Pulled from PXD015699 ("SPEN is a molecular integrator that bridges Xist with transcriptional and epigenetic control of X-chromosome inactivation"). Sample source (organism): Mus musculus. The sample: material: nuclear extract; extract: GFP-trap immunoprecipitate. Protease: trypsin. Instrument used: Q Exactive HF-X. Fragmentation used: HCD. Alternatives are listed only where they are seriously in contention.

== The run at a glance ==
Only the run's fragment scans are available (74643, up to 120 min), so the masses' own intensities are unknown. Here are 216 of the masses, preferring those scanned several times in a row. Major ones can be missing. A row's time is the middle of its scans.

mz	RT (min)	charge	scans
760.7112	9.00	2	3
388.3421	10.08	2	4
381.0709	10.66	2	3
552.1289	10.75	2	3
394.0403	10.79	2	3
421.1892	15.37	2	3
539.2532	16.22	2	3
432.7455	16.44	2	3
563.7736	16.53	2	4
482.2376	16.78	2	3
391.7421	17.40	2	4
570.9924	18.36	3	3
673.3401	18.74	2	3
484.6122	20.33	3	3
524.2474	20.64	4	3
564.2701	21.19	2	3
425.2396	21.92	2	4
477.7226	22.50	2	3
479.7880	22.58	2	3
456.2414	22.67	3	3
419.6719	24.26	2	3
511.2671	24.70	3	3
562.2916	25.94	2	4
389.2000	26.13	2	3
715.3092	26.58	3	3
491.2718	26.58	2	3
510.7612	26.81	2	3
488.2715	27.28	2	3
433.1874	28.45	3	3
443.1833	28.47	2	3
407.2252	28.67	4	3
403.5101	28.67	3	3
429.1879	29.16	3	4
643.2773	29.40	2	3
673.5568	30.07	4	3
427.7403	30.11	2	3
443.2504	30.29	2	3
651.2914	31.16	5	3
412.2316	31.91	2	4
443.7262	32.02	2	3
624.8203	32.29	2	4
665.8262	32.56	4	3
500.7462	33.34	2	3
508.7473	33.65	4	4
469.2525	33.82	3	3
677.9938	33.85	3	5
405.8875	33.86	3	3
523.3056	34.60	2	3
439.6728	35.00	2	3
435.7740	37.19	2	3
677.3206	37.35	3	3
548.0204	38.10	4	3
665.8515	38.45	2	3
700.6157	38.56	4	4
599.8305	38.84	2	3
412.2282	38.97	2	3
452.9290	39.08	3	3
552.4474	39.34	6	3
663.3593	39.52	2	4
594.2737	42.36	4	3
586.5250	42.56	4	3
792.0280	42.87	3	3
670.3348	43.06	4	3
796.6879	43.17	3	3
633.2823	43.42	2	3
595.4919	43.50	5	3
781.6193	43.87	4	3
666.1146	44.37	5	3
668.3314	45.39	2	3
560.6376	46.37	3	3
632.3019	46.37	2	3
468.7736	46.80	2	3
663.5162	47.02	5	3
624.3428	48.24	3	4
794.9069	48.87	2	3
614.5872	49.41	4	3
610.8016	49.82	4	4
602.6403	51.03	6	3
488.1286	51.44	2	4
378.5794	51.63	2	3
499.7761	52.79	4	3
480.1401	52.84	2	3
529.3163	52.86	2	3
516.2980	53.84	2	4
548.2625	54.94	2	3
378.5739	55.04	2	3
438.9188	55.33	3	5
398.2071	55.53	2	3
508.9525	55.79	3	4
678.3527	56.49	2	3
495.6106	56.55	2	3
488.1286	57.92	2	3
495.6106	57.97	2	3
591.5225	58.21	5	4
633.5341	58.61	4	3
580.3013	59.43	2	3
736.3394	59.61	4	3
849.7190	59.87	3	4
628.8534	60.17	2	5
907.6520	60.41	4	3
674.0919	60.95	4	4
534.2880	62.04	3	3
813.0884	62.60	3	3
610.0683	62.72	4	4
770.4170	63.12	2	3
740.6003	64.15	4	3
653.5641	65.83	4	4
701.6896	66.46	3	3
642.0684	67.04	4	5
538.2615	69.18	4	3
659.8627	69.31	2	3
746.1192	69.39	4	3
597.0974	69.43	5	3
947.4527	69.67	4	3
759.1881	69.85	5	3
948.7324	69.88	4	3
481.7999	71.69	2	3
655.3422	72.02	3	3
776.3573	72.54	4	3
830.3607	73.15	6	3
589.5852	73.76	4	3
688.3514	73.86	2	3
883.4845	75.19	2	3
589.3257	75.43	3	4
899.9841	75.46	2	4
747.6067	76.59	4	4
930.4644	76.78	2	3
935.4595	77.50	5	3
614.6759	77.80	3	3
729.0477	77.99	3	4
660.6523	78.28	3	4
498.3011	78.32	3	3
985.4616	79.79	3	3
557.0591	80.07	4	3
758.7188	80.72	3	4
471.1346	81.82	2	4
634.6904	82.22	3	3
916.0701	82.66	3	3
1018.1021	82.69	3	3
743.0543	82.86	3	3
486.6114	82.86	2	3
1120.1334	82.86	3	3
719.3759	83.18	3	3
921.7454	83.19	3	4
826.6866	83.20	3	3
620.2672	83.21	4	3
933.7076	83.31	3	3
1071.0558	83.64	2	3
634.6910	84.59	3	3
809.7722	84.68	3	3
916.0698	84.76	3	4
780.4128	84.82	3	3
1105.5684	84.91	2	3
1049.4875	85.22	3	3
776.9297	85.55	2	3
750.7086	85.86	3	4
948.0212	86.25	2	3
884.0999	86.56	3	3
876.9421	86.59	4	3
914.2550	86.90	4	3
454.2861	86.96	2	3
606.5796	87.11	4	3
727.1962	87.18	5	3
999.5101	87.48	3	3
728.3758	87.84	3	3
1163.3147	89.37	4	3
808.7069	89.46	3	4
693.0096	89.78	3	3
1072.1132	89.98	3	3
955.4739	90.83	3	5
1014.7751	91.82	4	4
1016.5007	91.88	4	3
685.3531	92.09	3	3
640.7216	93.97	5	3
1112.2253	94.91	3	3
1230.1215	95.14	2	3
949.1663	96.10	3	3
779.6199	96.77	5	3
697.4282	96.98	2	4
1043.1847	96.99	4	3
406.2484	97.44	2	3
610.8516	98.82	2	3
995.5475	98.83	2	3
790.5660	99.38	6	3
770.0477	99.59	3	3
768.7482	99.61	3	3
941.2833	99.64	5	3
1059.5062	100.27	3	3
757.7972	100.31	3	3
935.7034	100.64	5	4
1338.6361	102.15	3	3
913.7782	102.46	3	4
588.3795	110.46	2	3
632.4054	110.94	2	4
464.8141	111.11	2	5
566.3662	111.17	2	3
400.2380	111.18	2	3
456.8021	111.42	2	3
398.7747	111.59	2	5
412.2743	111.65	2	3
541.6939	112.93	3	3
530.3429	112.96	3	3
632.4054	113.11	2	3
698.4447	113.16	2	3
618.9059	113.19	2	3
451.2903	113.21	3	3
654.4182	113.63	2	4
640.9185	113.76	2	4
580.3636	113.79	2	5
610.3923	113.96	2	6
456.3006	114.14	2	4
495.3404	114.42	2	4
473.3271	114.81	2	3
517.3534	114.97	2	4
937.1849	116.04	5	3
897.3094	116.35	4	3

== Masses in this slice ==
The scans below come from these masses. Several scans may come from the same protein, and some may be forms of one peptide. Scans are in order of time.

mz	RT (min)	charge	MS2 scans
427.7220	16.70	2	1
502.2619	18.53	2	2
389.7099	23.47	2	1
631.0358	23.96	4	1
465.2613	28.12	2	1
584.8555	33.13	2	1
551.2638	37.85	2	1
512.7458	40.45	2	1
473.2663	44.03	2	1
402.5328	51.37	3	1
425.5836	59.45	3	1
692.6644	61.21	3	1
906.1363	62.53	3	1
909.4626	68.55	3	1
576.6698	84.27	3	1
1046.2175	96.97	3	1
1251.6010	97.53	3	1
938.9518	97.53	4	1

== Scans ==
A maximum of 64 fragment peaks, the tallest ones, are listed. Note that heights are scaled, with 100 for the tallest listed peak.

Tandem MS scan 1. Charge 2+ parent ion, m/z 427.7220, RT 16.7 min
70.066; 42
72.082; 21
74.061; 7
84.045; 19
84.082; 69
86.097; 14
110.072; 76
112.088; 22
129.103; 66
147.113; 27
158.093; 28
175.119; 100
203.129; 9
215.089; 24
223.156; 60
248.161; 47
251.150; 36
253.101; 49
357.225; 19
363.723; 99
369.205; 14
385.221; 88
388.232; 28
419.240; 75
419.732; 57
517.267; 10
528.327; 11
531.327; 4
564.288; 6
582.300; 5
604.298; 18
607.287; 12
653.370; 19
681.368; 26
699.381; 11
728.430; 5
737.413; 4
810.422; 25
Peak identities: {"147.113": "y1 +K", "248.161": "y2 +T", "517.267": "y5 +PGD", "604.298": "y6 +S", "251.150": "b2 +HI", "607.287": "b6", "129.103": "y1-18", "223.156": "a2", "70.066": "Imm-P", "74.061": "Imm-T", "84.082": "Imm-K-17", "86.097": "Imm-L/I", "110.072": "Imm-H"}
Likeliest peptide: HISPGDTK
Certainty: 98%
From: DNA-directed RNA polymerase II subunit RPB1 (Polr2a, P08775)

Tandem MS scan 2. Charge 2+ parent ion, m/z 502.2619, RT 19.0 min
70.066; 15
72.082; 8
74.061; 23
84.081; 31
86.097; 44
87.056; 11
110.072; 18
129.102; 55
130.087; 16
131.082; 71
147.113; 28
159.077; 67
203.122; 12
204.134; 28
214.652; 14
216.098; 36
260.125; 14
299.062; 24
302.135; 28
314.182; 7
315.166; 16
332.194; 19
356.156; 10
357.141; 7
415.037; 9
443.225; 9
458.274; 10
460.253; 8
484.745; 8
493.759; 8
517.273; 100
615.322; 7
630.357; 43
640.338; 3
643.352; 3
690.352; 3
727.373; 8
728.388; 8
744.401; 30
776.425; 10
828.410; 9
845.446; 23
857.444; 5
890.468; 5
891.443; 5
Peak identities: {"147.113": "y1 +K", "204.134": "y2 +G", "332.194": "y3 +Q", "460.253": "y4 +Q", "517.273": "y5 +G", "630.357": "y6 +L", "744.401": "y7 +N", "845.446": "y8 +T", "159.077": "b2 +SA", "260.125": "b3 +T", "129.102": "y1-18", "130.087": "y1-17", "314.182": "y3-18", "315.166": "y3-17", "443.225": "y4-17", "727.373": "y7-17", "356.156": "b4-18", "357.141": "b4-17", "131.082": "a2", "216.098": "int(TN)", "74.061": "Imm-T", "84.081": "Imm-K-17", "86.097": "Imm-L/I", "87.056": "Imm-N"}
Likeliest peptide: SATNLGQQGK
Certainty: 99%
From: Rac GTPase-activating protein 1 (Racgap1, Q9WVM1)

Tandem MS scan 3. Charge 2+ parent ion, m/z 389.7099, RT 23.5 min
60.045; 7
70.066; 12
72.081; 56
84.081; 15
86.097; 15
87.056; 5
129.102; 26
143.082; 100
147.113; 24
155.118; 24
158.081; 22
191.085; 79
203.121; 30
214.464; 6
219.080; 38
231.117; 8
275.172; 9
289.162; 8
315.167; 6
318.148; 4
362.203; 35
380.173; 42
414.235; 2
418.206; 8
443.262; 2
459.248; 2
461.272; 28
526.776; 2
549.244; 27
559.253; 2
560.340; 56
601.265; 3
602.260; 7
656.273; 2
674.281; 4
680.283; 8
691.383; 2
Peak identities: {"147.113": "y1 +K", "275.172": "y3 +GA", "362.203": "y4 +S", "461.272": "y5 +V", "560.340": "y6 +V", "691.383": "y7 +M", "219.080": "b2 +SM", "318.148": "b3 +V", "129.102": "y1-18", "443.262": "y5-18", "60.045": "a1", "191.085": "a2", "203.121": "int(MV-28)", "231.117": "int(MV)", "315.167": "int(VSGA)", "72.081": "Imm-V", "84.081": "Imm-K-17"}
Likeliest peptide: SMVVSGAK
Certainty: 99%
From: DNA-directed RNA polymerase II subunit RPB1 (Polr2a, P08775)

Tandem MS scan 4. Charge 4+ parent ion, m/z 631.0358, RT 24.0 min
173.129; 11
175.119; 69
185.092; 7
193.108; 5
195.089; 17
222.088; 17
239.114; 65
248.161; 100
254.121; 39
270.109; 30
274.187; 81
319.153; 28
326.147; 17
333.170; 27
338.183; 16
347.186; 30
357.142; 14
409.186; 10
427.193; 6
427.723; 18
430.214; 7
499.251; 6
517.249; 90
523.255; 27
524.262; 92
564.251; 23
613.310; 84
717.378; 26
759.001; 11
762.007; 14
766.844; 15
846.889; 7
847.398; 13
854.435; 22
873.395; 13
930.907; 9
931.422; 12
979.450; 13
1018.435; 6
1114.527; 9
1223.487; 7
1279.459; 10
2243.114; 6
Peak identities: {"248.161": "y2 +TK", "717.378": "y7", "854.435": "y8 +H", "427.723": "y8^2+", "873.395": "y16^2+", "930.907": "y17^2+ +D", "979.450": "y18^2+ +P", "239.114": "b2 +TH", "326.147": "b3 +S", "427.193": "b4 +T", "564.251": "b5 +H", "1279.459": "b12", "499.251": "y5-18", "613.310": "y11-17^2+", "409.186": "b4-18", "270.109": "int(PGD)", "338.183": "int(HIS)", "357.142": "int(DSGP)"}
Likeliest peptide: THSTHPDDEDSGPYKHISPGDTK
Certainty: 90%
From: DNA-directed RNA polymerase II subunit RPB1 (Polr2a, P08775)

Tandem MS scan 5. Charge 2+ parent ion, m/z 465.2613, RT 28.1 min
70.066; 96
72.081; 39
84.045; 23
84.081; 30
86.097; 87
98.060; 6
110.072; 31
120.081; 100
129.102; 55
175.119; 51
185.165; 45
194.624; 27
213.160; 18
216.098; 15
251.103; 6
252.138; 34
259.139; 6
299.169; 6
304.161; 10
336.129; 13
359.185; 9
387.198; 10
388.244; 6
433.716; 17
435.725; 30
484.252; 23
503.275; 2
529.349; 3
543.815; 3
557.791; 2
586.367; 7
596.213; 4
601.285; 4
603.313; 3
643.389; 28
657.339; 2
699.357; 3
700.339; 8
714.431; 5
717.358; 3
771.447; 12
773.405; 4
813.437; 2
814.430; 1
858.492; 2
Peak identities: {"175.119": "y1 +R", "529.349": "y4 +QLL", "586.367": "y5 +G", "643.389": "y6 +G", "714.431": "y7 +A", "771.447": "y8 +G", "216.098": "b3 +ASG", "299.169": "int(GQL)", "84.045": "Imm-Q-17", "86.097": "Imm-L/I"}
Likeliest peptide: ASGAGGQLLR
Certainty: 99%
From: Lysine-specific demethylase 4B (Kdm4b, Q91VY5)

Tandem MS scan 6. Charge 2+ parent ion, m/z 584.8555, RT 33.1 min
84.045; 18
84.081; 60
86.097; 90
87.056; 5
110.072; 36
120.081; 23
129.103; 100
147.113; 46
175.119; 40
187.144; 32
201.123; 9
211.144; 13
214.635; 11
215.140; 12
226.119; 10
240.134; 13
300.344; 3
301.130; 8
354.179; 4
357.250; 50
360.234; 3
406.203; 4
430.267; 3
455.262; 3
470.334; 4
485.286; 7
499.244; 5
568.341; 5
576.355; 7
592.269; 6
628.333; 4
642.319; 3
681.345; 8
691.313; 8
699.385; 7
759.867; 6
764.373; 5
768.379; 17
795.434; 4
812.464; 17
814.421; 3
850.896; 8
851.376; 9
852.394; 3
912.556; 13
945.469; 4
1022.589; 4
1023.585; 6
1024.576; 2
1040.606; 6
Peak identities: {"147.113": "y1 +K", "357.250": "y3 +PL", "470.334": "y4 +L", "912.556": "y9", "1040.606": "y10 +Q", "628.333": "b6", "699.385": "b7 +A", "812.464": "b8 +L", "455.262": "b9^2+ +P", "1022.589": "b10 +L", "129.103": "y1-18", "1023.585": "y10-17", "240.134": "b2-17", "354.179": "b3-17", "795.434": "b8-17", "84.045": "Imm-Q-17", "84.081": "Imm-K-17", "86.097": "Imm-L/I", "87.056": "Imm-N"}
Likeliest peptide: KQNGTVALPLK
Certainty: 99%
From: XIAP-associated factor 1 (Xaf1, Q5NBU8)

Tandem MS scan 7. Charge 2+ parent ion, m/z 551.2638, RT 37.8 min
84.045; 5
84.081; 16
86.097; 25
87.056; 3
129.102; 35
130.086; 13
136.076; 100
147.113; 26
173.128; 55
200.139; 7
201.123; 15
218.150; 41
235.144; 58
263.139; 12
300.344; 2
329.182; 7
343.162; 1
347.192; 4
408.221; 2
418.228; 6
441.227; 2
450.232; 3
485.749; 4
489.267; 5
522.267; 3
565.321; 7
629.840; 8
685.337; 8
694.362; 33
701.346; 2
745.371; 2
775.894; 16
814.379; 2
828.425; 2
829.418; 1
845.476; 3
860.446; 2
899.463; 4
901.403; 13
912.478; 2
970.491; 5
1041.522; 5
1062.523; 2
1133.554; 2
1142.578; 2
Peak identities: {"147.113": "y1 +K", "408.221": "y3 +NF", "522.267": "y4 +N", "685.337": "y5 +Y", "343.162": "y5^2+", "814.379": "y6 +E", "901.403": "y7 +S", "201.123": "b2 +SL", "129.102": "y1-18", "130.086": "y1-17", "173.128": "a2", "84.045": "Imm-E-18", "84.081": "Imm-K-17", "86.097": "Imm-L/I", "87.056": "Imm-N", "136.076": "Imm-Y"}
Likeliest peptide: SLSEYNNFK
Certainty: 99%
From: DNA-directed RNA polymerase II subunit RPB1 (Polr2a, P08775)
Another precursor seems to contribute: VYEELRATGAAAAEAK, 3+, precursor 550.62. Ions: y2 218.150, b2 263.139, y3 347.192, y4 418.228, y5 489.267, y10 860.446

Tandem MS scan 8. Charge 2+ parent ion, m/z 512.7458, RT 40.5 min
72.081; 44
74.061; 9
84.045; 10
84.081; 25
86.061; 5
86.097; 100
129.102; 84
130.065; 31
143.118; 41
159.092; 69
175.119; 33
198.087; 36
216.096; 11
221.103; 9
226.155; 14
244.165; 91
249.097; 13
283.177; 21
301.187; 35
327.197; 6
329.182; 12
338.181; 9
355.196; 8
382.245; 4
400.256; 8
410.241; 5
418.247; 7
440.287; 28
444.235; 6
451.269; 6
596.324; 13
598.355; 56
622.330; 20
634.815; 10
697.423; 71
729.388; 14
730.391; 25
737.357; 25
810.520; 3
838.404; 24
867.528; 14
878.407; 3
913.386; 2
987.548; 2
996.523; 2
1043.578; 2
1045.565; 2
Peak identities: {"175.119": "y1 +R", "338.181": "y2 +Y", "451.269": "y3 +L", "622.330": "y5 +GN", "737.357": "y6 +D", "838.404": "y7 +T", "74.061": "Imm-T", "86.097": "Imm-L/I", "159.092": "Imm-W"}
Likeliest peptide: WTDGNLYR
Certainty: 99%
From: Lysine-specific demethylase 4B (Kdm4b, Q91VY5)
Another precursor seems to contribute: GTGIVSAPVPK, 2+, precursor 513.30. Ions: b3 216.096, y2 244.165, b4 329.182, y4 440.287, y6 598.355, y7 697.423, y9 867.528

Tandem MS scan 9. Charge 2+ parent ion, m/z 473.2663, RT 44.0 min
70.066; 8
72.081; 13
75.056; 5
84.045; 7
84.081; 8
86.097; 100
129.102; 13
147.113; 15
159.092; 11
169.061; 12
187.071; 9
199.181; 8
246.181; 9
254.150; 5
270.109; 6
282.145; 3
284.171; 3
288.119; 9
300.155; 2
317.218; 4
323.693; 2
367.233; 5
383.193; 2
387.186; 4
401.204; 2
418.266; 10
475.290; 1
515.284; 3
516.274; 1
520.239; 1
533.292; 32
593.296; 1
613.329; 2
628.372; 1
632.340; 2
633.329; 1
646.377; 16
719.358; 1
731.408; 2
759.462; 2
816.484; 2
Peak identities: {"147.113": "y1 +K", "246.181": "y2 +V", "317.218": "y3 +A", "418.266": "y4 +T", "533.292": "y5 +D", "646.377": "y6 +I", "323.693": "y6^2+", "759.462": "y7 +L", "816.484": "y8 +G", "187.071": "b2 +EG", "300.155": "b3 +L", "129.102": "y1-18", "515.284": "y5-18", "628.372": "y6-18", "169.061": "b2-18", "282.145": "b3-18", "270.109": "int(DTA-18)", "288.119": "int(DTA)", "387.186": "int(DTAV)", "401.204": "int(IDTA)", "72.081": "Imm-V", "84.045": "Imm-E-18", "84.081": "Imm-K-17", "86.097": "Imm-L/I"}
Likeliest peptide: EGLIDTAVK
Certainty: 99%
From: DNA-directed RNA polymerase II subunit RPB1 (Polr2a, P08775)

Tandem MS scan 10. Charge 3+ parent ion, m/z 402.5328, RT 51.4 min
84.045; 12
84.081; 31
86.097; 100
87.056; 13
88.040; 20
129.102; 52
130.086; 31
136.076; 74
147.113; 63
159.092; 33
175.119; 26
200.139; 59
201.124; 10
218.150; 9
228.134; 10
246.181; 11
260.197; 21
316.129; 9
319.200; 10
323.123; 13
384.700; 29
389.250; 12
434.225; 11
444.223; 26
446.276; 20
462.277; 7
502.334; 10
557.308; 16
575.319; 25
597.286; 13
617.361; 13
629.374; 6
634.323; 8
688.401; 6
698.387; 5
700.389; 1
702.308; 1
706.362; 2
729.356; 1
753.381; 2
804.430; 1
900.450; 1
Peak identities: {"147.113": "y1 +K", "218.150": "y2 +A", "319.200": "y3 +T", "434.225": "y4 +D", "597.286": "y5 +Y", "753.381": "y7 +GV", "900.450": "y8 +F", "129.102": "y1-18", "130.086": "y1-17", "200.139": "y2-18", "201.124": "y2-17", "84.081": "Imm-K-17", "88.040": "Imm-D", "136.076": "Imm-Y"}
Likeliest peptide: AAYFGVYDTAK
Certainty: 99%
From: ADP/ATP translocase 1 (Slc25a4, P48962)

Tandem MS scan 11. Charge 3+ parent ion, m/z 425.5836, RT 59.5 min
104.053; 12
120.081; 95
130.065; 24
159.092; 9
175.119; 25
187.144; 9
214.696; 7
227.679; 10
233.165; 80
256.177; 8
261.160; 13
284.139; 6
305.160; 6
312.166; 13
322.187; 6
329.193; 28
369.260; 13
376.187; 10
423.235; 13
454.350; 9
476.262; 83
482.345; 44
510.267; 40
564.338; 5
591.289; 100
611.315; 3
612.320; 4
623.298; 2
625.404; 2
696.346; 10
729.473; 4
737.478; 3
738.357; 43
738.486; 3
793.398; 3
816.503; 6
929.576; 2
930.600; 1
Peak identities: {"175.119": "y1 +R", "322.187": "y2 +F", "423.235": "y3 +T", "510.267": "y4 +S", "696.346": "y5 +W", "793.398": "y6 +P", "256.177": "b2 +VR", "369.260": "b3 +I", "482.345": "b4 +L", "305.160": "y2-17", "120.081": "b2-17^2+", "233.165": "b4-17^2+", "454.350": "a4", "284.139": "int(PW)", "159.092": "Imm-W"}
Likeliest peptide: VRILPWSTFR
Certainty: 99%
From: DNA-directed RNA polymerase II subunit RPB1 (Polr2a, P08775)
Another precursor seems to contribute: LFDFPGR, 2+, precursor 426.22. Ions: b2 261.160, y3 329.193, b3 376.187, y4 476.262, y5 591.289, y6 738.357

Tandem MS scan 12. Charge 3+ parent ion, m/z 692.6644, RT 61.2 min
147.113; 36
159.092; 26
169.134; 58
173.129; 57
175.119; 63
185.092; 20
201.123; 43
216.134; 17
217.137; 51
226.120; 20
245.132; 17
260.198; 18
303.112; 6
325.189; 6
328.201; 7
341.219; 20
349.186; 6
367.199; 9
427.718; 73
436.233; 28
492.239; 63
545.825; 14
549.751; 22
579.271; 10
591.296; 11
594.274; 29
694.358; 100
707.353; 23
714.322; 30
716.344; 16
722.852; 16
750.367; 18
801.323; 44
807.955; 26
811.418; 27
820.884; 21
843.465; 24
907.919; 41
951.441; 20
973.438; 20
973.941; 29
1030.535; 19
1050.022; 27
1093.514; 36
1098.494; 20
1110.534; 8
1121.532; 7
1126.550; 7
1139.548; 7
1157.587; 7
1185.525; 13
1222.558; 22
Peak identities: {"175.119": "y1 +R", "436.233": "y3 +FN", "707.353": "y5 +RD", "427.718": "y6^2+ +F", "492.239": "y7^2+ +E", "1098.494": "y8 +D", "549.751": "y8^2+", "714.322": "y11^2+ +PTM", "245.132": "b2 +IM", "1093.514": "b9", "1222.558": "b10 +E", "820.884": "b13^2+ +FRD", "951.441": "b15^2+ +FN", "907.919": "y14-17^2+", "973.438": "y15-17^2+", "217.137": "a2", "973.941": "y15-17^2+ 13C"}
Likeliest peptide: IMTFRPTMDEFRDFNR
Certainty: 99%
From: Lysine-specific demethylase 4B (Kdm4b, Q91VY5)

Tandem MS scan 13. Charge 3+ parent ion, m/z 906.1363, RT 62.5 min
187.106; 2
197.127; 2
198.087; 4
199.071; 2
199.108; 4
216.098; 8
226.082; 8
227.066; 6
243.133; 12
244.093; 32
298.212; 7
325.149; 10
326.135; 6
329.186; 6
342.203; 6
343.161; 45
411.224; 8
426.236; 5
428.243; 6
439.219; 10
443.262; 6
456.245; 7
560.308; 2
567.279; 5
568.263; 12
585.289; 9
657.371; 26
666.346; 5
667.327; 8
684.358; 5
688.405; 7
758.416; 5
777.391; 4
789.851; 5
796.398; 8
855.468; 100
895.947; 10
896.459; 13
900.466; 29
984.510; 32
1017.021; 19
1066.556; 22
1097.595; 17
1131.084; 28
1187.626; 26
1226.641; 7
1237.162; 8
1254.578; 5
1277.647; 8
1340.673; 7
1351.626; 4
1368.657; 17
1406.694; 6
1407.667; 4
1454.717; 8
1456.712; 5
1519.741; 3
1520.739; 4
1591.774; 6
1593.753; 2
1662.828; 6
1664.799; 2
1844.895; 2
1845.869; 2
Peak identities: {"560.308": "y5", "657.371": "y6 +P", "329.186": "y6^2+", "758.416": "y7 +T", "855.468": "y8 +P", "428.243": "y8^2+", "984.510": "y9 +E", "1097.595": "y10 +L", "1226.641": "y11 +E", "1340.673": "y12 +N", "1454.717": "y13 +N", "1591.774": "y14 +H", "796.398": "y14^2+", "1662.828": "y15 +A", "895.947": "y16^2+ +K", "1017.021": "y18^2+ +IE", "1066.556": "y19^2+ +V", "1131.084": "y20^2+ +E", "1187.626": "y21^2+ +I", "1237.162": "y22^2+ +V", "244.093": "b2 +QD", "343.161": "b3 +V", "456.245": "b4 +I", "585.289": "b5 +E", "684.358": "b6 +V", "226.082": "b2-18", "227.066": "b2-17", "325.149": "b3-18", "326.135": "b3-17", "439.219": "b4-17", "567.279": "b5-18", "568.263": "b5-17", "666.346": "b6-18", "667.327": "b6-17", "1844.895": "b16-17", "216.098": "a2", "900.466": "parent-17^3+", "199.108": "int(PT)", "243.133": "int(IE)", "342.203": "int(VIE)"}
Likeliest peptide: QDVIEVIEKAHNNELEPTPGNTLR
Certainty: 99%
From: DNA-directed RNA polymerase II subunit RPB1 (Polr2a, P08775)

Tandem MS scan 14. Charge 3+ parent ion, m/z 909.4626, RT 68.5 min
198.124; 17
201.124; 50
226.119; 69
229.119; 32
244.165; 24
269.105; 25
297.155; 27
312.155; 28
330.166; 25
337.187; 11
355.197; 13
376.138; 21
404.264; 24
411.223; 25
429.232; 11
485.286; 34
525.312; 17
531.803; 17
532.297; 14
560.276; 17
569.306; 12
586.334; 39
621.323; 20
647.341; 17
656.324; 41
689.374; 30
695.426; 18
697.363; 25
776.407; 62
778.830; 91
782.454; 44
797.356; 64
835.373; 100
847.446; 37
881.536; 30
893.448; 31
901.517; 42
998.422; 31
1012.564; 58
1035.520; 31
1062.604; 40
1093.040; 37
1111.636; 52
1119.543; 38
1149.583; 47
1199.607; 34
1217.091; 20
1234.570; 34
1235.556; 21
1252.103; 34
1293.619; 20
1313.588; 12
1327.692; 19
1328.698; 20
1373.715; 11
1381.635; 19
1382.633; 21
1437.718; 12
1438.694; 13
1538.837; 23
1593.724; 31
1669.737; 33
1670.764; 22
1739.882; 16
Peak identities: {"893.448": "y8", "1119.543": "y10 +PE", "560.276": "y10^2+", "1293.619": "y12 +SS", "1035.520": "y19^2+", "1093.040": "y20^2+ +D", "1149.583": "y21^2+ +L", "229.119": "b2 +DL", "330.166": "b3 +T", "429.232": "b4 +V", "312.155": "b3-18", "411.223": "b4-18", "776.407": "b7-18", "201.124": "a2"}
Likeliest peptide: DLTVLDHTRPTALSSPELSSWSASR
Certainty: 90%
From: Lysine-specific demethylase 4B (Kdm4b, Q91VY5)

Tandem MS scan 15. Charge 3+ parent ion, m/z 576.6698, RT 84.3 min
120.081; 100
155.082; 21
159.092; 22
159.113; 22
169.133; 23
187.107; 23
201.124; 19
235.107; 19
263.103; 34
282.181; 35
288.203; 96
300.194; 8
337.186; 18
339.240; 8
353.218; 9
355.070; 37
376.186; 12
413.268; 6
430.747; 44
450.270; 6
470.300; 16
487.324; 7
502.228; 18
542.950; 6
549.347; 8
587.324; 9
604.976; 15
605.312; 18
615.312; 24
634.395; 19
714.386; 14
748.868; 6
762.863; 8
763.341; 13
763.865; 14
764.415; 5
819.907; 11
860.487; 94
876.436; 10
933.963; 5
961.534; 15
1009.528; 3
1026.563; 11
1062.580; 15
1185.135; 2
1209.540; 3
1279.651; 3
Peak identities: {"487.324": "y4", "634.395": "y5 +F", "860.487": "y7 +PE", "430.747": "y7^2+", "961.534": "y8 +T", "1062.580": "y9 +T", "187.107": "b2 +VS", "300.194": "b3 +L", "470.300": "b5 +LG", "282.181": "b3-18", "159.113": "a2", "155.082": "int(GP)", "201.124": "int(SL)", "502.228": "int(PEFQ)", "615.312": "int(PEFQL)", "714.386": "int(PEFQLV)", "120.081": "Imm-F"}
Likeliest peptide: VSLLGPVTTPEFQLVK
Certainty: 99%
From: Rac GTPase-activating protein 1 (Racgap1, Q9WVM1)

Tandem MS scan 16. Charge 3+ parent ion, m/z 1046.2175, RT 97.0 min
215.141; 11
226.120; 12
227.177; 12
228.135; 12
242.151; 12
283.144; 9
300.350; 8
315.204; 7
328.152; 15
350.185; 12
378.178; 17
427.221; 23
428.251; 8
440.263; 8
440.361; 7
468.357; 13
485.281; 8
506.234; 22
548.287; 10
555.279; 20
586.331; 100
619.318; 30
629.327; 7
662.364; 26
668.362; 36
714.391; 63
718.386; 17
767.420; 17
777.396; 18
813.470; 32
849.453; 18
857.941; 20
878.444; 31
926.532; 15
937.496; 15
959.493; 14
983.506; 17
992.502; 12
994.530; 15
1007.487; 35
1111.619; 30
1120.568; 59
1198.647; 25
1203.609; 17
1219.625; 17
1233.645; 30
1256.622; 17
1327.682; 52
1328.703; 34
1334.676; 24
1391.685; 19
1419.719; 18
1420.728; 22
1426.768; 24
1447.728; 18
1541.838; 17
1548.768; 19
Peak identities: {"662.364": "y6", "777.396": "y7 +D", "878.444": "y8 +T", "1007.487": "y9 +E", "1120.568": "y10 +L", "1233.645": "y11 +I", "1419.719": "y12 +W", "1548.768": "y13 +E", "1447.728": "y25^2+", "468.357": "b4", "813.470": "b7 +TED", "1328.703": "b12-17", "440.361": "a4", "1420.728": "y12 13C"}
Likeliest peptide: KIIITEDGEFKALQ(deam)EWILETDGVSLMR selected as M+1
Certainty: 65%
Close rivals: KIIITEDGEFKALQEWILETDGVSLMR selected as M+2 (25%)
A deamidated peptide is hard to tell from a heavier isotope of the unmodified one.
From: DNA-directed RNA polymerase II subunit RPB1 (Polr2a, P08775)

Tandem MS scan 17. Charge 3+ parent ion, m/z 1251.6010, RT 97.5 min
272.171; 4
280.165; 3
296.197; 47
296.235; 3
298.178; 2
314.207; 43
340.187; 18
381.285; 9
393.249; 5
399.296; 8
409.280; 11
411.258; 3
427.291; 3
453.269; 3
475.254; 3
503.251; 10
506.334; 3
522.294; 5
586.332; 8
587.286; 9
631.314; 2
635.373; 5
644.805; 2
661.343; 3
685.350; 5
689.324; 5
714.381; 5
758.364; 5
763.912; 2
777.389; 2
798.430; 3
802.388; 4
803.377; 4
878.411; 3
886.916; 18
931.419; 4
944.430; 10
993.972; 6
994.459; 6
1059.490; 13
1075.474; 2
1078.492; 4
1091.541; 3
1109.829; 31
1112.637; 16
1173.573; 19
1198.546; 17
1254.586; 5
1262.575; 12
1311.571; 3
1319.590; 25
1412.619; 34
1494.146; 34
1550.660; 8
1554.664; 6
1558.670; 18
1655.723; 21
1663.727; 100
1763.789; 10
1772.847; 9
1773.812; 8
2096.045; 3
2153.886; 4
Peak identities: {"272.171": "y2 +PR", "631.314": "y6", "802.388": "y8 +GN", "1173.573": "y11 +SQR", "587.286": "y11^2+", "644.805": "y12^2+ +D", "758.364": "y14^2+ +NI", "1772.847": "y16 +QE", "886.916": "y16^2+", "944.430": "y17^2+ +D", "993.972": "y18^2+ +V", "1059.490": "y19^2+ +M", "1198.546": "y21^2+ +FM", "1262.575": "y22^2+ +Q", "1319.590": "y23^2+ +N", "1412.619": "y24^2+ +W", "1494.146": "y25^2+ +Y", "1558.670": "y26^2+ +E", "1663.727": "y28^2+ +PL", "1763.789": "y30^2+ +SL", "314.207": "b3 +LLS", "427.291": "b4 +L", "878.411": "y16-17^2+", "296.197": "b3-18", "409.280": "b4-18", "506.334": "b5-18", "399.296": "a4", "280.165": "int(SLP-18)", "298.178": "int(SLP)", "340.187": "int(PLE)", "411.258": "int(LSLP)", "453.269": "int(LPLE)", "503.251": "int(PLEY)", "689.324": "int(PLEYW)", "803.377": "int(PLEYWN)"}
Likeliest peptide: LLSLPLEYWNQFMMVDQENIDSQRGNGNSTPR
Certainty: 99%
From: Rac GTPase-activating protein 1 (Racgap1, Q9WVM1)

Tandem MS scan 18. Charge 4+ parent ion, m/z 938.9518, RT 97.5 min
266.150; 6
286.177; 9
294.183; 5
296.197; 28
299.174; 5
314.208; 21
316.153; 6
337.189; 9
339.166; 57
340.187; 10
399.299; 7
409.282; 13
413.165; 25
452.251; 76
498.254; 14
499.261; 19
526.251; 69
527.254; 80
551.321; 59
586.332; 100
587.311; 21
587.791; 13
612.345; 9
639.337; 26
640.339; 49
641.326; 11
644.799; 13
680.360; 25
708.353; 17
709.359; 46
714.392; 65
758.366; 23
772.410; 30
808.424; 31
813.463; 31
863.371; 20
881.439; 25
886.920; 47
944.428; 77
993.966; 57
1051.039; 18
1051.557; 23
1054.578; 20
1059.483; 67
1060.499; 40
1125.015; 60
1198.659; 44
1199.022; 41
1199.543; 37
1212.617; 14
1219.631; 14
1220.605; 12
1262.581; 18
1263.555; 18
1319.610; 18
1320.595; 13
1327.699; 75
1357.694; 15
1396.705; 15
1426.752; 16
Same neutral mass as scan 17, in a different charge state and at about the same time. Shared peaks include scan 17's y12^2+, y14^2+, y16^2+, y17^2+, y18^2+, y19^2+, y22^2+ and y23^2+.
Peak identities: {"644.799": "y12^2+", "758.366": "y14^2+ +NI", "886.920": "y16^2+ +QE", "944.428": "y17^2+ +D", "993.966": "y18^2+ +V", "1059.483": "y19^2+ +M", "1125.015": "y20^2+ +M", "1262.581": "y22^2+ +QF", "1319.610": "y23^2+ +N", "314.208": "b3 +LLS", "1357.694": "b11", "296.197": "b3-18", "409.282": "b4-18", "1212.617": "b10-17", "316.153": "int(IDS)", "340.187": "int(PLE)"}
Likeliest peptide: LLSLPLEYWNQFMMVDQENIDSQRGNGNSTPR
Certainty: 90%
From: Rac GTPase-activating protein 1 (Racgap1, Q9WVM1)

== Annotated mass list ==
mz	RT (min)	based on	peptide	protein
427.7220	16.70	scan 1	HISPGDTK	Polr2a
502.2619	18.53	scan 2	SATNLGQQGK	Racgap1
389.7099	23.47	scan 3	SMVVSGAK	Polr2a
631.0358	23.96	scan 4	THSTHPDDEDSGPYKHISPGDTK	Polr2a
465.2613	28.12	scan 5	ASGAGGQLLR	Kdm4b
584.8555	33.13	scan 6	KQNGTVALPLK	Xaf1
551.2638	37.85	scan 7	SLSEYNNFK	Polr2a
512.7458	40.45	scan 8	WTDGNLYR	Kdm4b
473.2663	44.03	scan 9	EGLIDTAVK	Polr2a
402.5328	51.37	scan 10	AAYFGVYDTAK	Slc25a4
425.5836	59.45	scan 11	VRILPWSTFR	Polr2a
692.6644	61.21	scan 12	IMTFRPTMDEFRDFNR	Kdm4b
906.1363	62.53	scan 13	QDVIEVIEKAHNNELEPTPGNTLR	Polr2a
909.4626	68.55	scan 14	DLTVLDHTRPTALSSPELSSWSASR	Kdm4b
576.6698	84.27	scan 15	VSLLGPVTTPEFQLVK	Racgap1
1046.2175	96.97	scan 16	KIIITEDGEFKALQ(deam)EWILETDGVSLMR selected as M+1 (uncertain)	Polr2a
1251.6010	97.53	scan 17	LLSLPLEYWNQFMMVDQENIDSQRGNGNSTPR	Racgap1
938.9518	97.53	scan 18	LLSLPLEYWNQFMMVDQENIDSQRGNGNSTPR	Racgap1

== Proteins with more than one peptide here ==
- Scans 1, 3, 4, 7, 9, 11, 13 and 16: 8 peptides of DNA-directed RNA polymerase II subunit RPB1 (Polr2a, P08775). These scans cover residues 474-483, 605-627, 711-734, 759-775, 845-853 and 1319-1345 of its 1970 residues.
- Scans 2, 15, 17 and 18: 3 peptides of Rac GTPase-activating protein 1 (Racgap1, Q9WVM1). These scans cover residues 532-563, 569-584 and 611-620 of its 628 residues.
- Scans 5, 8, 12 and 14: 4 peptides of Lysine-specific demethylase 4B (Kdm4b, Q91VY5). These scans cover residues 15-30, 338-362, 896-905 and 975-982 of its 1086 residues.